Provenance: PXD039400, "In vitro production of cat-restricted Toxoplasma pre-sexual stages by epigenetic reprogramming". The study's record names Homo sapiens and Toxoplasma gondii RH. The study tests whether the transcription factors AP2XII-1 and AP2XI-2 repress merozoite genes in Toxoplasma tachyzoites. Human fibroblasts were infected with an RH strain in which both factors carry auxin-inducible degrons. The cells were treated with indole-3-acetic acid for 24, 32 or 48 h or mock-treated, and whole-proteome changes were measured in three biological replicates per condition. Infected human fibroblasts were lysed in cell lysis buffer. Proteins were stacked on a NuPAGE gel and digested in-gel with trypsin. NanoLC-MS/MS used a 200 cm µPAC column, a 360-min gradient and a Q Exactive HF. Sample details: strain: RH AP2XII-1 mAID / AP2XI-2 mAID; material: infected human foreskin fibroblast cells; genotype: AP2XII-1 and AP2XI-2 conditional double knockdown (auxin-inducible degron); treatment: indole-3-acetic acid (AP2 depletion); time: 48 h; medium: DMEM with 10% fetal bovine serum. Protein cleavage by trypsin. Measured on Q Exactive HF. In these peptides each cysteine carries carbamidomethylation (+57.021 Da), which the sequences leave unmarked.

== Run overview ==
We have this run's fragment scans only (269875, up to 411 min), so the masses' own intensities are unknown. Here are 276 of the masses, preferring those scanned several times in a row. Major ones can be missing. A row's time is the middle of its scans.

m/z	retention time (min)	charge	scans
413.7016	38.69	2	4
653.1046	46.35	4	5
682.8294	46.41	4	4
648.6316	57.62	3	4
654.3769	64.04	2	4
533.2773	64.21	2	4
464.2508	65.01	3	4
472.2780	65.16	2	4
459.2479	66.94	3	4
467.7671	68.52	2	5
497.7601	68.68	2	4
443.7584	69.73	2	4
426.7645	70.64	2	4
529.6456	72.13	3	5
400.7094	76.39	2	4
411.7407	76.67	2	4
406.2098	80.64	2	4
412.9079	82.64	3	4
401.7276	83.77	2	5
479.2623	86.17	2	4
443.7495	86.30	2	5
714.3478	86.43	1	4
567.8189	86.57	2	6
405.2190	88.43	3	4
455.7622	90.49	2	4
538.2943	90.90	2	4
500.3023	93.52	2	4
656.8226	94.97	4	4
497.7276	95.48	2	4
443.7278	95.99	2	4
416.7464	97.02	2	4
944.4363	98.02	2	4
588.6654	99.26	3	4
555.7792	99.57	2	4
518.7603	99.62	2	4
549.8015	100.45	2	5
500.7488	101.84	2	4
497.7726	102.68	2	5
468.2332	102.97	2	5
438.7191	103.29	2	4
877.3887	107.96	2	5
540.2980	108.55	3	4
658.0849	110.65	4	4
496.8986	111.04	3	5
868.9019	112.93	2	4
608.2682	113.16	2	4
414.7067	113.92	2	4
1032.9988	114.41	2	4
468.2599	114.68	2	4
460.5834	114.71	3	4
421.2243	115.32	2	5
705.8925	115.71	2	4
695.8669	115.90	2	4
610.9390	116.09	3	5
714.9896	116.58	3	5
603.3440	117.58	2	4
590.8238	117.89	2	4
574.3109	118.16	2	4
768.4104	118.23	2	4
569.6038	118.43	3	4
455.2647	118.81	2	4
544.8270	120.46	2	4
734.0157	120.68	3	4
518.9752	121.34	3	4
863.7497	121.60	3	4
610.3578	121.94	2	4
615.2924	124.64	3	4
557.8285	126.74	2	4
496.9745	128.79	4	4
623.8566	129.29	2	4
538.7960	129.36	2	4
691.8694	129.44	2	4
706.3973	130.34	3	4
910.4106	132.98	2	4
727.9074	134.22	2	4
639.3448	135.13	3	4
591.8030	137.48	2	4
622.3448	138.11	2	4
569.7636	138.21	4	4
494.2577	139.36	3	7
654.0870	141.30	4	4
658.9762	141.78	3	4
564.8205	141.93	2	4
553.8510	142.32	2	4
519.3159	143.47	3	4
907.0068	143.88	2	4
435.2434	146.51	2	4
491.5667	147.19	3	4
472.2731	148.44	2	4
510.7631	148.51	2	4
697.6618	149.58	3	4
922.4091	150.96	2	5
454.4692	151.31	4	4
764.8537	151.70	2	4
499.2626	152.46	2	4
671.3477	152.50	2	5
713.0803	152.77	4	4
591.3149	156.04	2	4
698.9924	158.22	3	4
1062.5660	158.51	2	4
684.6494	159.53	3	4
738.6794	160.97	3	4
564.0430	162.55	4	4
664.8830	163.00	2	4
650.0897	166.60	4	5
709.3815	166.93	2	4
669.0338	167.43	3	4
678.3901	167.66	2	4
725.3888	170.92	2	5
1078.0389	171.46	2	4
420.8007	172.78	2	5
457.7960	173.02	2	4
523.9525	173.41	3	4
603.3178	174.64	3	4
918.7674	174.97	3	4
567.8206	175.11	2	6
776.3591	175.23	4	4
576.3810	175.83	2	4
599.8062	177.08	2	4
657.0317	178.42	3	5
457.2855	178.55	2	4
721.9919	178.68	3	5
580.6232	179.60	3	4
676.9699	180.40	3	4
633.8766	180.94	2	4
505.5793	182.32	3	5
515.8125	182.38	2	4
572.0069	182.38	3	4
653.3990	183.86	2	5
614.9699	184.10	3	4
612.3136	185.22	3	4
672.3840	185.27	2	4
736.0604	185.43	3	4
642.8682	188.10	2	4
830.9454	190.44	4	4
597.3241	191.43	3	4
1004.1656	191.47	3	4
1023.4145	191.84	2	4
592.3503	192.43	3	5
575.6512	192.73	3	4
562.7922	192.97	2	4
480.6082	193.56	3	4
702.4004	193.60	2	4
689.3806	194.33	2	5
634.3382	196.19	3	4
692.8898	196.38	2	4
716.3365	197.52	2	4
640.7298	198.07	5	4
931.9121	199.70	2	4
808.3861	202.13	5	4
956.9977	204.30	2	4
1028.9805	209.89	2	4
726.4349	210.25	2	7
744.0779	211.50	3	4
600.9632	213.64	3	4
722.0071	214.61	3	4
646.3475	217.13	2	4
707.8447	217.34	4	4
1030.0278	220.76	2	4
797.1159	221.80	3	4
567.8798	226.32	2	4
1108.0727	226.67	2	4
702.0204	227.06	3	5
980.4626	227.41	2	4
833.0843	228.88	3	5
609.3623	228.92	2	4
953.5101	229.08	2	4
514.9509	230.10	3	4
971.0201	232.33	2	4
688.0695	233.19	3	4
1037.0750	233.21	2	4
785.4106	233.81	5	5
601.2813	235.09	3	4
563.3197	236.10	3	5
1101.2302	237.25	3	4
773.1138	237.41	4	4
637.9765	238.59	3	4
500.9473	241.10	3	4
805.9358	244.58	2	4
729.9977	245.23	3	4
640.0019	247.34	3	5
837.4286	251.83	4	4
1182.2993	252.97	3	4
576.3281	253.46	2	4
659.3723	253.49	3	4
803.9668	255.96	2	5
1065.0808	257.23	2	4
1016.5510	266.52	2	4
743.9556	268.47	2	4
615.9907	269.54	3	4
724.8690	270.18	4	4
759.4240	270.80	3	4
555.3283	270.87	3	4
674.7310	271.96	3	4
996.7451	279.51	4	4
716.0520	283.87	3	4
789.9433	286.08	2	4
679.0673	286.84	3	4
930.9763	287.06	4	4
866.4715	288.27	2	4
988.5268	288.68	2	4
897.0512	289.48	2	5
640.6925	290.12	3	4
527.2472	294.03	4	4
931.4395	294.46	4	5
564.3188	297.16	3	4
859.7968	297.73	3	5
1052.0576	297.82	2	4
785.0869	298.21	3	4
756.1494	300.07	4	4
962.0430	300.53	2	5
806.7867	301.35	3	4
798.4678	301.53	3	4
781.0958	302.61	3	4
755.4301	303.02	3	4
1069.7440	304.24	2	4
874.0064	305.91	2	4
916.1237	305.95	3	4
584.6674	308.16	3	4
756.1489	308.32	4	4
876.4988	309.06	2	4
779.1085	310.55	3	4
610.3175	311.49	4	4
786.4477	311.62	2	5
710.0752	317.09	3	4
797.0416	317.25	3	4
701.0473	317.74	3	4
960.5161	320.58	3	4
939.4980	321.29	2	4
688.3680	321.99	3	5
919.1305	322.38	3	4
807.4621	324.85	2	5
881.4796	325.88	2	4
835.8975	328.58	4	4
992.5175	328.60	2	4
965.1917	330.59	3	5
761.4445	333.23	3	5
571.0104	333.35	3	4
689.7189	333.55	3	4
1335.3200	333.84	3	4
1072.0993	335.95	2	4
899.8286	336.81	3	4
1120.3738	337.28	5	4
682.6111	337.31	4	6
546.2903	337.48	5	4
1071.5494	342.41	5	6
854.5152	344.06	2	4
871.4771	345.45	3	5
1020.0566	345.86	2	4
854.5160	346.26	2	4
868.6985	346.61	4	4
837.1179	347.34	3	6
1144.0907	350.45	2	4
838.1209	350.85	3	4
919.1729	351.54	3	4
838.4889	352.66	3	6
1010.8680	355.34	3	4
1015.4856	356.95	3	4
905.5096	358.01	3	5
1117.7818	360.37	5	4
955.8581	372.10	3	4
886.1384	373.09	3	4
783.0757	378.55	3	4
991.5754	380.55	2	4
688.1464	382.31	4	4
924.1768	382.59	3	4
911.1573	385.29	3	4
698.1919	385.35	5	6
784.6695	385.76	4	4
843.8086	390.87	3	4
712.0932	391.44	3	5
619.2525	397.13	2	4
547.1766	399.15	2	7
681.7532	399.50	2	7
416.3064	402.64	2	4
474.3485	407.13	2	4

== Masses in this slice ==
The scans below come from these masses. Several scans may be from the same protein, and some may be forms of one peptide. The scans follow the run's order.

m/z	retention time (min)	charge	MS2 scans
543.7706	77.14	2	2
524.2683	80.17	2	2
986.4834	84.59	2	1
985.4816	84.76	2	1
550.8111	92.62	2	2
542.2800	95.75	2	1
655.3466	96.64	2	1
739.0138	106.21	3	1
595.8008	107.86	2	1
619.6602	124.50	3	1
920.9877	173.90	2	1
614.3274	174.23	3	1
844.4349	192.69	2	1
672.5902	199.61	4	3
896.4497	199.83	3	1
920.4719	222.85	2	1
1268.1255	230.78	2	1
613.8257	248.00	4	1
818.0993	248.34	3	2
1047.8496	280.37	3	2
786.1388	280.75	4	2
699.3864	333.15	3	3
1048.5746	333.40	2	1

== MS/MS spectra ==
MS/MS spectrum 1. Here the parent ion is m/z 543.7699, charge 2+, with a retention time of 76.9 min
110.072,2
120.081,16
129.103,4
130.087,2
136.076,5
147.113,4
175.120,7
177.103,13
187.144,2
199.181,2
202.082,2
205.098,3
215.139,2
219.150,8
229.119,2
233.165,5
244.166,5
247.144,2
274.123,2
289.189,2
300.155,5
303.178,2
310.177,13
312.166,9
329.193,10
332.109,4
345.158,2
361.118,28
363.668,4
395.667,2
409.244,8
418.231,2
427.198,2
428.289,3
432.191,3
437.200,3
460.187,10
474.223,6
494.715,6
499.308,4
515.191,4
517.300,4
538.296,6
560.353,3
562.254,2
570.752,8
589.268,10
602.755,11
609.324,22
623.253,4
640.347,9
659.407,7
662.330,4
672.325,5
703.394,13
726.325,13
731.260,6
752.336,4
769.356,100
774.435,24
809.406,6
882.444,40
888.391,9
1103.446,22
Fragment assignments: y1 (147.113) | y2 (310.177) | y3 (409.244) | y4 (538.296) | y5 (609.324) | y6 (769.356) | y7 (882.444) | b2 (205.098) | y1-18 (129.103) | y1-17 (130.087) | y6-17 (752.336) | a2 (177.103) | int. EV (229.119) | int. IC (274.123) | int. AEV (300.155) | int. ICA (345.158) | int. CAE (361.118) | int. CAEV (460.187) | F immonium (120.081) | Y immonium (136.076)
Proposed peptide: GFICAEVYK
ID confidence: almost certain
Lower-ranked matches: none found
Source protein: Obg-like ATPase 1 (BN1205_031520, B9PZI4, Toxoplasma gondii)

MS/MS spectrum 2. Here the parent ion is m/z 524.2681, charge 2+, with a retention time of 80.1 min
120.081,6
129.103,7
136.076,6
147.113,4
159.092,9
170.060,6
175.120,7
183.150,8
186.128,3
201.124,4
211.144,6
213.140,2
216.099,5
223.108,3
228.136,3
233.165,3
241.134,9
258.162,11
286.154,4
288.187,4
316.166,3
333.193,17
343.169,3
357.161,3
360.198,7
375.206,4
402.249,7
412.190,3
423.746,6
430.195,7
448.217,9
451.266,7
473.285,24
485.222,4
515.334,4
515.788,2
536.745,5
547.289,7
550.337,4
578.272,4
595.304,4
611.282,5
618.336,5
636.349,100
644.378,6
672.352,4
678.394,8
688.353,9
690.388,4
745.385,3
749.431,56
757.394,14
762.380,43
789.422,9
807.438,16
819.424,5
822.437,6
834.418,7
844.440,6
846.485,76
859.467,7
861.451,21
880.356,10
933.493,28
Fragment assignments: y1 (147.113) | y2 (333.193) | y3 (448.217) | y4 (547.289) | y6 (762.380) | y7 (861.451) | b2 (286.154) | y1-18 (129.103) | y2-17 (316.166) | a2 (258.162) | W immonium (159.092)
Proposed peptide: WVSQVDWK
ID confidence: almost certain
Lower-ranked matches: none found
Source protein: Obg-like ATPase 1 (BN1205_031520, B9PZI4, Toxoplasma gondii)

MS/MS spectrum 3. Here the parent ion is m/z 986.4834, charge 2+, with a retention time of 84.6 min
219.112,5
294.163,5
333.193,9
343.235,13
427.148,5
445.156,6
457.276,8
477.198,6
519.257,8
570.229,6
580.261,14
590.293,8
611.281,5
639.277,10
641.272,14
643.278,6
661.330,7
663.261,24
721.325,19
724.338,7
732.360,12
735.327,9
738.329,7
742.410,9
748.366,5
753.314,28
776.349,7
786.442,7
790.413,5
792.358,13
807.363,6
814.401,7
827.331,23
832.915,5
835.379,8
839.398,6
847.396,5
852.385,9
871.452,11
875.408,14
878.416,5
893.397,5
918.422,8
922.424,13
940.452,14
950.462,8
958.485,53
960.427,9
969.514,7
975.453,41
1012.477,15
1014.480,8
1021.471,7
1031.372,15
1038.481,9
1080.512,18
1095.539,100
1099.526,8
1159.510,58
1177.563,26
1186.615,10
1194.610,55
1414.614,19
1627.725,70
Fragment assignments: y3 (343.235) | y4 (457.276) | y7 (742.410) | y8 (871.452) | y9 (958.485) | y10 (1095.539) | y11 (1194.610) | b2 (219.112) | b4 (477.198) | b6 (663.261) | b7 (776.349) | b8 (875.408) | b9 (1012.477) | b12(2+) (643.278) | b13 (1414.614) | b15 (1627.725) | int. EEAD (445.156)
Proposed peptide: AFEEADIVHSEGEVNPVK picked at isotope +2
ID confidence: almost certain
Lower-ranked matches: none found
Source protein: Obg-like ATPase 1 (BN1205_031520, B9PZI4, Toxoplasma gondii)

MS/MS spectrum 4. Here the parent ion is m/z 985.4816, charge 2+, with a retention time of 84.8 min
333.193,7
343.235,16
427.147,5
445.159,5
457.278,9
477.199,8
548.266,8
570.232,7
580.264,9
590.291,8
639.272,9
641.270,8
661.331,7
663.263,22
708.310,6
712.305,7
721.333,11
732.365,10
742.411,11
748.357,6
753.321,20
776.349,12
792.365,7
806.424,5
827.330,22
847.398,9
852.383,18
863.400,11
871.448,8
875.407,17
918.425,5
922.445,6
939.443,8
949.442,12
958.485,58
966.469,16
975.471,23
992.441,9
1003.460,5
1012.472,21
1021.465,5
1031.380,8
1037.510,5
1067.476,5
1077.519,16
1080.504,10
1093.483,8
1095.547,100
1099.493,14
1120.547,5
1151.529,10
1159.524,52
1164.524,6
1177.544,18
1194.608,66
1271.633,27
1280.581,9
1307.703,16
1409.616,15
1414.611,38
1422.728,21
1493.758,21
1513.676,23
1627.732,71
Fragment assignments: y3 (343.235) | y4 (457.278) | y7 (742.411) | y8 (871.448) | y9 (958.485) | y10 (1095.547) | y10(2+) (548.266) | y11 (1194.608) | y12 (1307.703) | y13 (1422.728) | y14 (1493.758) | b4 (477.199) | b6 (663.263) | b7 (776.349) | b8 (875.407) | b9 (1012.472) | b10 (1099.493) | b13 (1414.611) | b14 (1513.676) | b15 (1627.732) | y10-18 (1077.519) | a7 (748.357) | int. EEAD (445.159)
Proposed peptide: AFEEADIVHSEGEVNPVK
ID confidence: almost certain
Lower-ranked matches: none found
Source protein: Obg-like ATPase 1 (BN1205_031520, B9PZI4, Toxoplasma gondii)

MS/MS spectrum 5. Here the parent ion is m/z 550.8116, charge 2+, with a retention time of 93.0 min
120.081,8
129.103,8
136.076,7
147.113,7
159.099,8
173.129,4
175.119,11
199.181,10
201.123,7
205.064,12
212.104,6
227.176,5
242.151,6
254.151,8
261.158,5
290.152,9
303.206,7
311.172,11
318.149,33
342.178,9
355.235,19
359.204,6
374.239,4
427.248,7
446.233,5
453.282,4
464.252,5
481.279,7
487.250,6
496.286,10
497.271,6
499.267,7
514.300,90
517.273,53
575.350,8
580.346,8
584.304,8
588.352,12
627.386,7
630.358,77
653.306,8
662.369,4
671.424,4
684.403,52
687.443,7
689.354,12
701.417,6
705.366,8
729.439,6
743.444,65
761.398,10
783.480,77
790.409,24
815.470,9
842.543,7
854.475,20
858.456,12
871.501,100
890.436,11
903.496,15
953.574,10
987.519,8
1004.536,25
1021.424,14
Fragment assignments: y1 (147.113) | y3 (303.206) | y5 (514.300) | y6 (627.386) | y7 (684.403) | y8 (783.480) | y10 (953.574) | b2 (205.064) | b3 (318.149) | y1-18 (129.103) | y5-17 (497.271) | b3-64 (254.151) | a3 (290.152) | int. PNV (311.172)
Proposed peptide: M(ox)GLVGLPNVGK
ID confidence: almost certain
Lower-ranked matches: none found
Source protein: Obg-like ATPase 1 (BN1205_031520, B9PZI4, Toxoplasma gondii)

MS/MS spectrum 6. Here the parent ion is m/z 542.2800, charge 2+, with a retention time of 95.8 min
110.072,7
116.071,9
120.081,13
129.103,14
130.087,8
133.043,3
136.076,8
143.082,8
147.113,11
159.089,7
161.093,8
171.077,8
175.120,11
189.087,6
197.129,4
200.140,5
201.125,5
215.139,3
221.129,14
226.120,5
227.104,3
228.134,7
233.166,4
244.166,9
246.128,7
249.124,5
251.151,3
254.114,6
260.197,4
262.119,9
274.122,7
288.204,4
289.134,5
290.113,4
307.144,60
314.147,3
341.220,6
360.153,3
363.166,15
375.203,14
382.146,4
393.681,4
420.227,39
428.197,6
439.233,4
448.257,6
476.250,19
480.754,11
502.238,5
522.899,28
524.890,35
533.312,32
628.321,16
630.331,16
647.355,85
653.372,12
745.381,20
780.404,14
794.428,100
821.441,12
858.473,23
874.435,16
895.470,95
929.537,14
Fragment assignments: y1 (147.113) | y2 (307.144) | y3 (420.227) | y4 (533.312) | y5 (647.355) | y6 (794.428) | y7 (895.470) | b2 (189.087) | y1-18 (129.103) | y1-17 (130.087) | y2-18 (289.134) | y2-17 (290.113) | y5-17 (630.331) | y7-18(2+) (439.233) | b2-18 (171.077) | a2 (161.093) | int. NL-28 (200.140) | int. TF-28 (221.129) | int. NL (228.134) | int. LC-28 (246.128) | int. TF (249.124) | int. FN (262.119) | int. LC (274.122) | int. NLL (341.220) | int. TFN (363.166) | int. FNL (375.203) | int. TFNL (476.250) | F immonium (120.081) | C(cam) immonium (133.043)
Proposed peptide: STTFNLLCK
ID confidence: almost certain
Lower-ranked matches: none found
Source protein: Obg-like ATPase 1 (BN1205_031520, B9PZI4, Toxoplasma gondii)

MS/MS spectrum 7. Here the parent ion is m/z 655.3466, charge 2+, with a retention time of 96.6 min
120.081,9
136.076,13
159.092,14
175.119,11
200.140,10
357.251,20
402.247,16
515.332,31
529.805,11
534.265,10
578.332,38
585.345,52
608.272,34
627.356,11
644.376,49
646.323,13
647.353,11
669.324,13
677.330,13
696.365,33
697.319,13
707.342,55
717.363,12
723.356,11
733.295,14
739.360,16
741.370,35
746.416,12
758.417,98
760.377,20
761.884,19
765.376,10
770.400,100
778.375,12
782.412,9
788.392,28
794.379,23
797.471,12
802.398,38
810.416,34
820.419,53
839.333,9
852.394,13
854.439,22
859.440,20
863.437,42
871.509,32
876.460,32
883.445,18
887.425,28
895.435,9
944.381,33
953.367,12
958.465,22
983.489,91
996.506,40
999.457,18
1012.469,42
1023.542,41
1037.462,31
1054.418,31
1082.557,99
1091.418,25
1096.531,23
Fragment assignments: y5 (608.272) | y6 (707.342) | y7 (820.419) | y8 (983.489) | y9 (1082.557) | b5-18 (585.345) | a2 (200.140) | Y immonium (136.076)
Proposed peptide: QVVYLVNMSEK
ID confidence: almost certain
Lower-ranked matches: none found
Source protein: Obg-like ATPase 1 (BN1205_031520, B9PZI4, Toxoplasma gondii)

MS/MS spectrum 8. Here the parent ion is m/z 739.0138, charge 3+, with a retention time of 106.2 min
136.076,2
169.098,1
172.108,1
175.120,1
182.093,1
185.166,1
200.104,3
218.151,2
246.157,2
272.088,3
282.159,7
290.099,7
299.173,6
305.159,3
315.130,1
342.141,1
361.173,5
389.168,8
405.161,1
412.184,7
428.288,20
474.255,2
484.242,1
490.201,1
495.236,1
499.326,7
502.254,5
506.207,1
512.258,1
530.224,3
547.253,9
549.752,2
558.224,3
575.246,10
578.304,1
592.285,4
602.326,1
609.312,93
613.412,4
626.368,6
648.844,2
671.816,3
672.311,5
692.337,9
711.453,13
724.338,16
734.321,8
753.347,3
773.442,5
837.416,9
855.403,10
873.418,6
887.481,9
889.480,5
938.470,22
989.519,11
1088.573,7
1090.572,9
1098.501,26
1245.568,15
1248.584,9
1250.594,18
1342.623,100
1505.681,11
Fragment assignments: y1 (175.120) | y2 (246.157) | y4 (512.258) | y5 (609.312) | y5(2+) (305.159) | y6 (724.338) | y7 (837.416) | y8 (938.470) | y9 (1098.501) | y9(2+) (549.752) | y10 (1245.568) | y11 (1342.623) | y11(2+) (671.816) | y12 (1505.681) | y12(2+) (753.347) | b2 (200.104) | b3 (299.173) | b8 (873.418) | y4-17 (495.236) | y5-17 (592.285) | b2-18 (182.093) | b7-18 (692.337) | b8-18 (855.403) | a2 (172.108) | int. PA (169.098) | int. AEN (315.130) | int. PFC (405.161) | int. PAEN (412.184) | int. CTID (490.201) | int. PFCT (506.207) | int. PAENY (575.246) | int. PFCTID (734.321) | Y immonium (136.076) | y11(2+) isotope (672.311)
Proposed peptide: QAVPAENYPFCTIDPHEAR
ID confidence: almost certain
Lower-ranked matches: none found
Source protein: Obg-like ATPase 1 (BN1205_031520, B9PZI4, Toxoplasma gondii)

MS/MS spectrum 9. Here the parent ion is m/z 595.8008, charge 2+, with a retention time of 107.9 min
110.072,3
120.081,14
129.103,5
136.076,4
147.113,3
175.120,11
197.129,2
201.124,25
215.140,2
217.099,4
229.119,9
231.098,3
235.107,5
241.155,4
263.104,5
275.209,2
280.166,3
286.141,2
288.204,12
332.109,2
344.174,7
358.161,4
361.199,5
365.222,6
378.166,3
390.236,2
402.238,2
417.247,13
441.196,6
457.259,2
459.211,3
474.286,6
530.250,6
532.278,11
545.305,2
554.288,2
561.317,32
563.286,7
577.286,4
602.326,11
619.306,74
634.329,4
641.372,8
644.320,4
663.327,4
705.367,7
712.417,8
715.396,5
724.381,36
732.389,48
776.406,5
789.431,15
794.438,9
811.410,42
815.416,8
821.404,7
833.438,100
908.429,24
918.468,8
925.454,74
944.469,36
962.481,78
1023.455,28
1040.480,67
Fragment assignments: y1 (175.120) | y2 (288.204) | y3 (417.247) | y4 (532.278) | y5 (619.306) | y6 (732.389) | y7 (833.438) | y8 (962.481) | b2 (229.119) | b3 (358.161) | b4 (459.211) | y8-18 (944.469) | b4-18 (441.196) | b5-18 (554.288) | a2 (201.124) | int. TI-18 (197.129) | int. TI (215.140) | int. ET (231.098) | int. SDE (332.109)
Proposed peptide: DLETISDELR
ID confidence: almost certain
Lower-ranked matches: none found
Source protein: Obg-like ATPase 1 (BN1205_031520, B9PZI4, Toxoplasma gondii)

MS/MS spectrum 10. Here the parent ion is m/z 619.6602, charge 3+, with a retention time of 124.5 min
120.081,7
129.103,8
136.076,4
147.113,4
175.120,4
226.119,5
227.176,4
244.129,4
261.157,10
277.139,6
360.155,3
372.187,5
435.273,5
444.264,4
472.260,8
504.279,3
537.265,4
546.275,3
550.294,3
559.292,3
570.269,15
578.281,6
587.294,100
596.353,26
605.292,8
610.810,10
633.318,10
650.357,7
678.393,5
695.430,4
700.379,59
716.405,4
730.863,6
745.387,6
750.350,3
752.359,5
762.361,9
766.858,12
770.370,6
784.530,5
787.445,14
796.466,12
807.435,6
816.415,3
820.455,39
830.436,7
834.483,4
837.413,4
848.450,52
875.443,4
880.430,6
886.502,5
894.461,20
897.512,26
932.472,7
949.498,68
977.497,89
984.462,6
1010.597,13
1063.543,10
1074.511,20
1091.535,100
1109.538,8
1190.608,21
Fragment assignments: y1 (175.120) | y3 (435.273) | y4 (550.294) | y5 (678.393) | y6 (807.435) | y7 (894.461) | y9(2+) (578.281) | y9-64(2+) (546.275) | y10-64 (1190.608) | b4-18 (472.260) | F immonium (120.081) | Y immonium (136.076)
Proposed peptide: QVVYLVNM(ox)SEKDFIR
ID confidence: highly likely
Lower-ranked matches: none found
Source protein: Obg-like ATPase 1 (BN1205_031520, B9PZI4, Toxoplasma gondii)

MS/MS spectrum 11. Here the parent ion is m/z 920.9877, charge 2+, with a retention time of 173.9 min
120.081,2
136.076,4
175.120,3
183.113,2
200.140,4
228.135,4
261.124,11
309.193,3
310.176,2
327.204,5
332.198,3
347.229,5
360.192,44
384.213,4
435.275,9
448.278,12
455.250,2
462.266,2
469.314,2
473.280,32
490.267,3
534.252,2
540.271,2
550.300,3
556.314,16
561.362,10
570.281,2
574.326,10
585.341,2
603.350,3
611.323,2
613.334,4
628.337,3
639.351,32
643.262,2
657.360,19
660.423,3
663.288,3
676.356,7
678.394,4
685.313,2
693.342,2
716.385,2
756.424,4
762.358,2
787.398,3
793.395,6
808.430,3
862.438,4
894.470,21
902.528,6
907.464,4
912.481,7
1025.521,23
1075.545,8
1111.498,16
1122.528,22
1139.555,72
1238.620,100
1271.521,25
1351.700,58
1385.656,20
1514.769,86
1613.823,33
Compared with scan 10, this peptide measures about 16.00 Da lighter. Shared peaks include that scan's y1, y3, y4, y5 and y7. Shifted by that mass, divided by the ion's charge: scan 10's y9(2+) to 570.281.
Fragment assignments: y1 (175.120) | y3 (435.275) | y4 (550.300) | y5 (678.394) | y7 (894.470) | y9 (1139.555) | y9(2+) (570.281) | y10 (1238.620) | y11 (1351.700) | y11(2+) (676.356) | y12 (1514.769) | b2 (228.135) | b3 (327.204) | b4 (490.267) | b5 (603.350) | y9-17 (1122.528) | b3-18 (309.193) | b3-17 (310.176) | b5-18 (585.341) | a2 (200.140) | p-17(2+) (912.481) | F immonium (120.081) | Y immonium (136.076)
Proposed peptide: QVVYLVNMSEKDFIR
ID confidence: almost certain
Lower-ranked matches: none found
Source protein: Obg-like ATPase 1 (BN1205_031520, B9PZI4, Toxoplasma gondii)

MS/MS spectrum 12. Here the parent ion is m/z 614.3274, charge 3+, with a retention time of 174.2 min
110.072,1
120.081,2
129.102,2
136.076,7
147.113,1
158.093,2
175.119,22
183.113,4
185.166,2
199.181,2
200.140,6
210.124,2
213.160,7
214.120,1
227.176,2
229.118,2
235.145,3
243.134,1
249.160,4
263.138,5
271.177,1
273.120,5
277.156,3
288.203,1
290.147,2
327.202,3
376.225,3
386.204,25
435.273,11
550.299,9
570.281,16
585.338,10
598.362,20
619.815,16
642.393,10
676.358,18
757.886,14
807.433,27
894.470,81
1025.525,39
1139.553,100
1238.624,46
The same neutral mass as scan 11, in a different charge state and at about the same time. Shared peaks include scan 11's y1, y3, y4, y7, y9, y9(2+), y10 and y11(2+).
Fragment assignments: y1 (175.119) | y2 (288.203) | y3 (435.273) | y4 (550.299) | y6 (807.433) | y7 (894.470) | y9 (1139.553) | y9(2+) (570.281) | y10 (1238.624) | y10(2+) (619.815) | y11(2+) (676.358) | y12(2+) (757.886) | b3 (327.202) | y1-17 (158.093) | y2-17 (271.177) | b2-18 (210.124) | b5-18 (585.338) | a2 (200.140) | int. LV-28 (185.166) | int. LV (213.160) | int. VN (214.120) | int. VY-28 (235.145) | int. YL-28 (249.160) | int. VY (263.138) | int. YL (277.156) | int. VYL (376.225) | F immonium (120.081) | Y immonium (136.076)
Proposed peptide: QVVYLVNMSEKDFIR
ID confidence: almost certain
Lower-ranked matches: none found
Source protein: Obg-like ATPase 1 (BN1205_031520, B9PZI4, Toxoplasma gondii)

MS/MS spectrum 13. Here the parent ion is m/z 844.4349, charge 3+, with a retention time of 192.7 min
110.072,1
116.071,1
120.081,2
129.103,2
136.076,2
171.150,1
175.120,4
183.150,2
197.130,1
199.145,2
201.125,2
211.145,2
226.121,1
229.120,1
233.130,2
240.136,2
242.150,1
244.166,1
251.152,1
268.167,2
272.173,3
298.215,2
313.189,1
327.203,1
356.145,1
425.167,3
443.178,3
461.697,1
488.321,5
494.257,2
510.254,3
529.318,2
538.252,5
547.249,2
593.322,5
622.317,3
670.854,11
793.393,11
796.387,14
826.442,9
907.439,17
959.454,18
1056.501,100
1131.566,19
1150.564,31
Fragment assignments: y4 (510.254) | y7 (796.387) | y8 (959.454) | y9 (1056.501) | b2 (251.152) | b4 (494.257) | b5 (593.322) | b7 (793.393) | b8 (907.439) | b11 (1150.564) | y1-18 (129.103) | y21-17(2+) (1131.566) | int. PI-28 (183.150) | int. VE-28 (201.125) | int. PI (211.145) | int. VE (229.120) | int. GPI (268.167) | int. PYSAQ (547.249) | H immonium (110.072) | F immonium (120.081) | Y immonium (136.076)
Proposed peptide: IHGWVEANVSGPIIPYSAQFESK picked at isotope +2
ID confidence: highly likely
Lower-ranked matches: none found
Source protein: Obg-like ATPase 1 (BN1205_031520, B9PZI4, Toxoplasma gondii)

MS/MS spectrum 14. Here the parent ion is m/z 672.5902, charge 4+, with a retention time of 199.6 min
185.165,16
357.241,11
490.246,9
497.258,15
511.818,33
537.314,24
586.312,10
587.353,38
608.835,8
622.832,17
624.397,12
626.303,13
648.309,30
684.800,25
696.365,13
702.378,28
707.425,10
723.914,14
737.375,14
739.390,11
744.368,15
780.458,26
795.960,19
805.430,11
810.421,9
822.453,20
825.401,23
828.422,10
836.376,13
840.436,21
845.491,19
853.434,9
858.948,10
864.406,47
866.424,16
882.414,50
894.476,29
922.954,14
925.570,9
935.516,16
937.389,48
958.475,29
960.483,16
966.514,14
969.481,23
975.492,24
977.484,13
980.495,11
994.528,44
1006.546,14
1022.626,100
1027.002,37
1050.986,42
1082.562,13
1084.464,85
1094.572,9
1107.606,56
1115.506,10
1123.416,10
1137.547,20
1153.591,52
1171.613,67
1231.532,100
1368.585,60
Fragment assignments: y4 (490.246) | y8 (937.389) | y9 (1084.464) | y10 (1231.532) | y11 (1368.585) | y11(2+) (684.800) | y15(2+) (922.954) | y16(2+) (958.475) | y17(2+) (1027.002) | a2 (185.165)
Proposed peptide: IVTTGYHALHLIHFFTCGEDEVK
ID confidence: highly likely
Lower-ranked matches: none found
Source protein: Obg-like ATPase 1 (BN1205_031520, B9PZI4, Toxoplasma gondii)
Probable co-eluting peptide: TEAEIAHIALETLEGHQR/3 at m/z 673.35, with y4 (497.258) | y5 (626.303) | y6 (739.390) | y7 (840.436) | y8 (969.481) | y9 (1082.562) | y10 (1153.591)

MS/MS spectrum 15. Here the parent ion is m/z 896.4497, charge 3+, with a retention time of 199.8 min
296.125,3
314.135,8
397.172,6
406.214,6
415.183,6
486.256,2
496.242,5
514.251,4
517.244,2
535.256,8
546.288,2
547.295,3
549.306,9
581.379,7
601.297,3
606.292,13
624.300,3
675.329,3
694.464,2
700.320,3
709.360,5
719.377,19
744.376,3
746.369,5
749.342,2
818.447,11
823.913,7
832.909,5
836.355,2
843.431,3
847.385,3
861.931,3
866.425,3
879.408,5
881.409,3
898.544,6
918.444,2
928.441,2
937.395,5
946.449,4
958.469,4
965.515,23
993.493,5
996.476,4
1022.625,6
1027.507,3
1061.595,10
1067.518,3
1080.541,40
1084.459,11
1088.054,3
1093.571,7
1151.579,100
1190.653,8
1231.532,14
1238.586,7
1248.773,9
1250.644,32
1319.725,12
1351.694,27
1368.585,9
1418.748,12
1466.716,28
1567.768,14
Same neutral mass as scan 14, at another charge and at about the same time. Recurring here: that scan's y8, y9, y10, y11 and y16(2+).
Fragment assignments: y7 (836.355) | y8 (937.395) | y9 (1084.459) | y10 (1231.532) | y11 (1368.585) | y14(2+) (866.425) | y16(2+) (958.469) | b8 (843.431) | b10 (1093.571) | b10(2+) (547.295) | b12 (1319.725)
Proposed peptide: IVTTGYHALHLIHFFTCGEDEVK
ID confidence: highly likely
Lower-ranked matches: none found
Source protein: Obg-like ATPase 1 (BN1205_031520, B9PZI4, Toxoplasma gondii)
Probable co-eluting peptide: GAPTDTVADFVLAECVK/2 at m/z 896.95, with y3 (406.214) | y4 (535.256) | y5 (606.292) | y6 (719.377) | y7 (818.447) | y8 (965.515) | y9 (1080.541) | y10 (1151.579) | y11 (1250.644) | y12 (1351.694) | y13 (1466.716) | y14 (1567.768)

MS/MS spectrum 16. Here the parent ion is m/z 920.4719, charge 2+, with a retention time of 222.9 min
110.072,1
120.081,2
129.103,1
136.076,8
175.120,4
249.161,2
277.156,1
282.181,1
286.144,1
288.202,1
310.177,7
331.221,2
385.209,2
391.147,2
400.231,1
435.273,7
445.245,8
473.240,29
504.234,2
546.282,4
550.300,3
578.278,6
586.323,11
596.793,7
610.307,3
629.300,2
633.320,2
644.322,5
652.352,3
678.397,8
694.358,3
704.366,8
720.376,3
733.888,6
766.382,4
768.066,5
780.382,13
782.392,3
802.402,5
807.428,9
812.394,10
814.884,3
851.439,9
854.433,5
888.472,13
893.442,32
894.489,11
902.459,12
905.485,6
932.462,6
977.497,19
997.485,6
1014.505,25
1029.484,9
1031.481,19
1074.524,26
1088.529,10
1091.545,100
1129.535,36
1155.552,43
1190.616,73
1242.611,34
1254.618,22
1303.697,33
Compared with scan 10, this peptide measures about 17.03 Da lighter. Shared peaks include scan 10's y1, y3, y4, y5 and y9(2+).
Fragment assignments: y1 (175.120) | y2 (288.202) | y3 (435.273) | y4 (550.300) | y5 (678.397) | y9 (1155.552) | y9(2+) (578.278) | y10 (1254.618) | b3 (310.177) | b4 (473.240) | b5 (586.323) | y9-64 (1091.545) | y9-64(2+) (546.282) | y10-64 (1190.616) | y11-64 (1303.697) | a3 (282.181) | a4 (445.245) | p-64(2+) (888.472) | F immonium (120.081) | Y immonium (136.076)
Proposed peptide: (pyro)-QVVYLVNM(ox)SEKDFIR
ID confidence: almost certain
Lower-ranked matches: none found
Source protein: Obg-like ATPase 1 (BN1205_031520, B9PZI4, Toxoplasma gondii)

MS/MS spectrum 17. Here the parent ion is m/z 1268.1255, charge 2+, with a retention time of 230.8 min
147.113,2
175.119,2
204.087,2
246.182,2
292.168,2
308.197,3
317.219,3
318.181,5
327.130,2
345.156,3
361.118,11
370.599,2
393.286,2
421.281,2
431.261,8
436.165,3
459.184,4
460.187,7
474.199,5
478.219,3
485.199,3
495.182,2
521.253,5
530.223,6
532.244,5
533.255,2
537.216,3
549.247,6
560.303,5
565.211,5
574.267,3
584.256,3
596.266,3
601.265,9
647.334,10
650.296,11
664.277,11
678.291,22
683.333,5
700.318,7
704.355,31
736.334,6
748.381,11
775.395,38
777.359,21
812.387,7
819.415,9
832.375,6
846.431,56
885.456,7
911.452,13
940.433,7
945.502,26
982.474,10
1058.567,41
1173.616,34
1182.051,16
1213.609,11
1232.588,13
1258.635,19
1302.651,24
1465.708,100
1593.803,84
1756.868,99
Fragment assignments: y1 (147.113) | y2 (246.182) | y3 (317.219) | y4 (431.261) | y5 (560.303) | y6 (647.334) | y7 (704.355) | y8 (775.395) | y9 (846.431) | y10 (945.502) | y11 (1058.567) | y12 (1173.616) | y13 (1302.651) | y14 (1465.708) | y15 (1593.803) | y16 (1756.868) | b3 (318.181) | b4 (478.219) | b5 (549.247) | b6 (678.291) | b7 (777.359) | b8 (940.433) | a5 (521.253) | a6 (650.296) | int. YK (292.168) | int. ICA (345.156) | int. CAE (361.118) | int. CAEV (460.187) | int. ICAE (474.199)
Proposed peptide: GFICAEVYKYEDLVAAGSENAVK picked at isotope +2
ID confidence: almost certain
Lower-ranked matches: none found
Source protein: Obg-like ATPase 1 (BN1205_031520, B9PZI4, Toxoplasma gondii)

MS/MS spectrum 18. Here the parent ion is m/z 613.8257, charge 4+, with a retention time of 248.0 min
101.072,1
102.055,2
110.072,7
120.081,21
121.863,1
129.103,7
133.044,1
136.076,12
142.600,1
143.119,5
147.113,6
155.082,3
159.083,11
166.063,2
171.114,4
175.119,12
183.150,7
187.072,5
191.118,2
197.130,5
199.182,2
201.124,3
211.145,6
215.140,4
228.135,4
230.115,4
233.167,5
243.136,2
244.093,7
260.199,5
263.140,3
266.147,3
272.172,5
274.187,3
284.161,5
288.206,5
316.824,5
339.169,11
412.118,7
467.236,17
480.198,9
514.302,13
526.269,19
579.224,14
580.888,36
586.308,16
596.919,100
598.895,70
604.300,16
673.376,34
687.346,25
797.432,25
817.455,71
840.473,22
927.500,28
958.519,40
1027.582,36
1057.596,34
Fragment assignments: y1 (175.119) | y2 (274.187) | y5 (673.376) | y8 (958.519) | y9 (1057.596) | y14(2+) (797.432) | y16(2+) (927.500) | b2 (187.072) | b3 (244.093) | b4-18 (339.169) | int. GLG (228.135) | Q immonium (101.072) | E immonium (102.055) | H immonium (110.072) | F immonium (120.081) | Y immonium (136.076)
Proposed peptide: GEGLGNAFLSHIQAVDGIYHVVR
ID confidence: highly likely
Lower-ranked matches: none found
Source protein: Obg-like ATPase 1 (BN1205_031520, B9PZI4, Toxoplasma gondii)

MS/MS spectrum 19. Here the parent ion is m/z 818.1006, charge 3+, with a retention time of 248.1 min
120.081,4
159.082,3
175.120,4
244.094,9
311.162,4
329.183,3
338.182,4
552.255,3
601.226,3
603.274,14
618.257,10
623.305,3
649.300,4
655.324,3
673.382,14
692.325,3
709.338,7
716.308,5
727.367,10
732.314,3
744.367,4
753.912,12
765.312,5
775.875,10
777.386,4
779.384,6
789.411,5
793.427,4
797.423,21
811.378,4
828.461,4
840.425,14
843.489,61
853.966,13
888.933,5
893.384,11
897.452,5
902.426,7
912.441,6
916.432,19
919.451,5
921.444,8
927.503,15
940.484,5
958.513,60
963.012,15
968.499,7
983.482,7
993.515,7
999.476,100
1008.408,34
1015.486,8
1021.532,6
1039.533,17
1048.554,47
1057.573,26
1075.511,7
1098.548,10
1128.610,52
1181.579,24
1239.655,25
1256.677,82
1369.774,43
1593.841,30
Same neutral mass as scan 18, in a different charge state and at about the same time. Shared peaks include scan 18's b3, y1, y5, y8, y9, y14(2+) and y16(2+).
Fragment assignments: y1 (175.120) | y5 (673.382) | y7 (843.489) | y8 (958.513) | y9 (1057.573) | y10 (1128.610) | y11 (1256.677) | y12 (1369.774) | y13(2+) (753.912) | y14 (1593.841) | y14(2+) (797.423) | y15(2+) (853.966) | y16(2+) (927.503) | y17(2+) (963.012) | y19(2+) (1048.554) | b3 (244.094) | y8-18 (940.484) | y11-17 (1239.655) | y19-18(2+) (1039.533) | int. LSH (338.182) | F immonium (120.081)
Proposed peptide: GEGLGNAFLSHIQAVDGIYHVVR
ID confidence: almost certain
Lower-ranked matches: none found
Source protein: Obg-like ATPase 1 (BN1205_031520, B9PZI4, Toxoplasma gondii)

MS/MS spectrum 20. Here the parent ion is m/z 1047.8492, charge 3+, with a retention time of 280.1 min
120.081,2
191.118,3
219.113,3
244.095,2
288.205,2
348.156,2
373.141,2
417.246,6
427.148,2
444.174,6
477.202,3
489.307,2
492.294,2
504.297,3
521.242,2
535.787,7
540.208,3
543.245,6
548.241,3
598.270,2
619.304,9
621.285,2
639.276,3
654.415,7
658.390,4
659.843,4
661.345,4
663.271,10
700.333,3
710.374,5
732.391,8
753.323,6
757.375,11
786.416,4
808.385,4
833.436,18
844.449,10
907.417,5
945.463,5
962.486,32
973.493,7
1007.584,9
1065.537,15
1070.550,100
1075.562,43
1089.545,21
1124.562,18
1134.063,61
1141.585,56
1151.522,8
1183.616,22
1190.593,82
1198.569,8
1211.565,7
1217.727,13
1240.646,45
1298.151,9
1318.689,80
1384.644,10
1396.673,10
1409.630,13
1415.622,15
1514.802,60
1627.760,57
Against scan 4, this peptide measures about 1171.58 Da heavier. The peaks in common include scan 4's b4 and b6. Moved by the same mass, divided by the ion's charge: that scan's y3 to 1514.802 (y13 here), y10(2+) to 1134.063 (y20(2+) here).
Fragment assignments: y2 (288.205) | y3 (417.246) | y5 (619.304) | y6 (732.391) | y7 (833.436) | y8 (962.486) | y9 (1075.562) | y10 (1190.593) | y11 (1318.689) | y11(2+) (659.843) | y13 (1514.802) | y19(2+) (1065.537) | y20(2+) (1134.063) | y21(2+) (1183.616) | b2 (219.113) | b3 (348.156) | b4 (477.202) | b5 (548.241) | b6 (663.271) | y8-17 (945.463) | a2 (191.118) | F immonium (120.081)
Proposed peptide: AFEEADIVHSEGEVNPVKDLETISDELR
ID confidence: almost certain
Lower-ranked matches: none found
Source protein: Obg-like ATPase 1 (BN1205_031520, B9PZI4, Toxoplasma gondii)

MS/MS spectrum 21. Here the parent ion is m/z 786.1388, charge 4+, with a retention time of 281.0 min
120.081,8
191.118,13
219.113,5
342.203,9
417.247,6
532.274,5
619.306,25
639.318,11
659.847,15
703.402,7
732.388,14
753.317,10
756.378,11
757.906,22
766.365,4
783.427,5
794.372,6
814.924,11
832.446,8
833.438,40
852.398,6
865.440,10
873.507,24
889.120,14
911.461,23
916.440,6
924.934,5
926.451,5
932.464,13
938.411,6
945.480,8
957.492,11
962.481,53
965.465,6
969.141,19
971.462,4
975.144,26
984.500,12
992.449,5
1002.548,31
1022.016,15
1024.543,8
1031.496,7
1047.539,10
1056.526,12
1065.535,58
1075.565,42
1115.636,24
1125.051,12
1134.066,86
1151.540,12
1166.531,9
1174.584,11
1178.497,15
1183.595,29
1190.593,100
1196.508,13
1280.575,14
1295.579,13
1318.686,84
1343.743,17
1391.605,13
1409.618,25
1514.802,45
Same neutral mass as scan 20, in a different charge state. Recurring here: scan 20's y9, y10, y11, y11(2+), y13, y19(2+), y20(2+) and y21(2+).
Fragment assignments: y3 (417.247) | y4 (532.274) | y5 (619.306) | y6 (732.388) | y7 (833.438) | y8 (962.481) | y9 (1075.565) | y10 (1190.593) | y11 (1318.686) | y11(2+) (659.847) | y13 (1514.802) | y13(2+) (757.906) | y14(2+) (814.924) | y17(2+) (957.492) | y18(2+) (1022.016) | y19(2+) (1065.535) | y20(2+) (1134.066) | y20(3+) (756.378) | y21(2+) (1183.595) | y23(3+) (865.440) | y24(3+) (889.120) | y26(3+) (975.144) | b2 (219.113) | y19-18(2+) (1056.526) | y20-18(2+) (1125.051) | y21-18(2+) (1174.584) | a2 (191.118) | F immonium (120.081)
Proposed peptide: AFEEADIVHSEGEVNPVKDLETISDELR
ID confidence: almost certain
Lower-ranked matches: none found
Source protein: Obg-like ATPase 1 (BN1205_031520, B9PZI4, Toxoplasma gondii)
Probable co-eluting peptide: LLDLLEGLTGTSLPK/2 at m/z 785.46, with b3 (342.203) | y7 (703.402) | y9 (873.507) | y10 (1002.548) | y11 (1115.636) | y13 (1343.743)

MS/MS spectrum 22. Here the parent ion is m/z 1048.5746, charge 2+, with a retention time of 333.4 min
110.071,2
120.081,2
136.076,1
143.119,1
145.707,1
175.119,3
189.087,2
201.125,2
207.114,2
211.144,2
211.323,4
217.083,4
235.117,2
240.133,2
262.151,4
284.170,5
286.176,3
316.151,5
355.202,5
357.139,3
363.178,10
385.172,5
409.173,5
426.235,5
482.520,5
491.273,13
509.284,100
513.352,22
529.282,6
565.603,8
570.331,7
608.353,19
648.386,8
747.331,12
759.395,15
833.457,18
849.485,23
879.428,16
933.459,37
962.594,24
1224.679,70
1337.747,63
Fragment assignments: y2 (284.170) | y3 (355.202) | y5 (509.284) | y6 (608.353) | y9 (849.485) | y10 (962.594) | y12 (1224.679) | y13 (1337.747) | b2 (217.083) | b3 (316.151) | b8 (759.395) | b4-18 (385.172) | a2 (189.087) | int. ATL (286.176) | int. PGAH (363.178) | H immonium (110.071) | F immonium (120.081)
Proposed peptide: SEVSATLAIFDIAGLVPGAHK
ID confidence: almost certain
Lower-ranked matches: none found
Source protein: Obg-like ATPase 1 (BN1205_031520, B9PZI4, Toxoplasma gondii)

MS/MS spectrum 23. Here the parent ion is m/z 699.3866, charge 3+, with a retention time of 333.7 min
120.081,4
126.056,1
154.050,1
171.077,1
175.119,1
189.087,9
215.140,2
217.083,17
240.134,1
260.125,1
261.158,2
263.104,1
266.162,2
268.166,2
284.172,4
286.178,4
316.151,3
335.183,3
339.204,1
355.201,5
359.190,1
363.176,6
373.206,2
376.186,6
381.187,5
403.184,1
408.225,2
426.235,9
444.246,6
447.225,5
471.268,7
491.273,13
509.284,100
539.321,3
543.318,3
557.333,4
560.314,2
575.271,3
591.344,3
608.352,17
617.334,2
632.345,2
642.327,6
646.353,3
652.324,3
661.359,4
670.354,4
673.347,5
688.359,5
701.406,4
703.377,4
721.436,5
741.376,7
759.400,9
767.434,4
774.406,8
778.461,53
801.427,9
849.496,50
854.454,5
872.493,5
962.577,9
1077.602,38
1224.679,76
Same neutral mass as scan 22, at another charge and at about the same time. Recurring here: that scan's b3, b8, y2, y5, y6, y9, y10 and y12.
Fragment assignments: y2 (284.172) | y5 (509.284) | y6 (608.352) | y7 (721.436) | y8 (778.461) | y9 (849.496) | y10 (962.577) | y11 (1077.602) | y12 (1224.679) | b2 (217.083) | b3 (316.151) | b4 (403.184) | b6 (575.271) | b7 (688.359) | b8 (759.400) | y2-18 (266.162) | b8-18 (741.376) | b9-18 (854.454) | a2 (189.087) | int. TL (215.140) | int. SAT (260.125) | int. IF (261.158) | int. FD (263.104) | int. ATL-18 (268.166) | int. ATL (286.178) | int. PGAH (363.176) | int. SATL (373.206) | int. IFD (376.186) | int. AIFD (447.225) | F immonium (120.081)
Proposed peptide: SEVSATLAIFDIAGLVPGAHK
ID confidence: almost certain
Lower-ranked matches: none found
Source protein: Obg-like ATPase 1 (BN1205_031520, B9PZI4, Toxoplasma gondii)

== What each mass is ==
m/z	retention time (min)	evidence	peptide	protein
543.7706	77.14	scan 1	GFICAEVYK	Obg-like ATPase 1 (B9PZI4)
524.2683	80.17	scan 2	WVSQVDWK	Obg-like ATPase 1 (B9PZI4)
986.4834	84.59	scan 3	AFEEADIVHSEGEVNPVK picked at isotope +2	Obg-like ATPase 1 (B9PZI4)
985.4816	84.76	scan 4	AFEEADIVHSEGEVNPVK	Obg-like ATPase 1 (B9PZI4)
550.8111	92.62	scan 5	M(ox)GLVGLPNVGK	Obg-like ATPase 1 (B9PZI4)
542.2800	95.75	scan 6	STTFNLLCK	Obg-like ATPase 1 (B9PZI4)
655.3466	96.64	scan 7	QVVYLVNMSEK	Obg-like ATPase 1 (B9PZI4)
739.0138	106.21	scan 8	QAVPAENYPFCTIDPHEAR	Obg-like ATPase 1 (B9PZI4)
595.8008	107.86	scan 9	DLETISDELR	Obg-like ATPase 1 (B9PZI4)
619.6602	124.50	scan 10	QVVYLVNM(ox)SEKDFIR	Obg-like ATPase 1 (B9PZI4)
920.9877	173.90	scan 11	QVVYLVNMSEKDFIR	Obg-like ATPase 1 (B9PZI4)
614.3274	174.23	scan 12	QVVYLVNMSEKDFIR	Obg-like ATPase 1 (B9PZI4)
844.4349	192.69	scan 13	IHGWVEANVSGPIIPYSAQFESK picked at isotope +2	Obg-like ATPase 1 (B9PZI4)
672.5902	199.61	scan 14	IVTTGYHALHLIHFFTCGEDEVK	Obg-like ATPase 1 (B9PZI4)
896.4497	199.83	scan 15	IVTTGYHALHLIHFFTCGEDEVK	Obg-like ATPase 1 (B9PZI4)
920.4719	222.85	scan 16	(pyro)-QVVYLVNM(ox)SEKDFIR	Obg-like ATPase 1 (B9PZI4)
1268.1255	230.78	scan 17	GFICAEVYKYEDLVAAGSENAVK picked at isotope +2	Obg-like ATPase 1 (B9PZI4)
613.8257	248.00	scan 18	GEGLGNAFLSHIQAVDGIYHVVR	Obg-like ATPase 1 (B9PZI4)
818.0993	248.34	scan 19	GEGLGNAFLSHIQAVDGIYHVVR	Obg-like ATPase 1 (B9PZI4)
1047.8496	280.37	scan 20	AFEEADIVHSEGEVNPVKDLETISDELR	Obg-like ATPase 1 (B9PZI4)
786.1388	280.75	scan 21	AFEEADIVHSEGEVNPVKDLETISDELR	Obg-like ATPase 1 (B9PZI4)
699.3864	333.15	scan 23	SEVSATLAIFDIAGLVPGAHK	Obg-like ATPase 1 (B9PZI4)
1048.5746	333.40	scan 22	SEVSATLAIFDIAGLVPGAHK	Obg-like ATPase 1 (B9PZI4)

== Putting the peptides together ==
- Scans 1, 2, 3, 4, 5, 6, 7, 8, 9, 10, 11, 12, 13, 14, 15, 16, 17, 18, 19, 20, 21, 22 and 23: 15 peptides of Obg-like ATPase 1 (BN1205_031520, B9PZI4, Toxoplasma gondii). These scans cover residues 24-62, 81-152, 200-207, 224-238, 247-269, 296-318 and 342-364 of its 396 residues.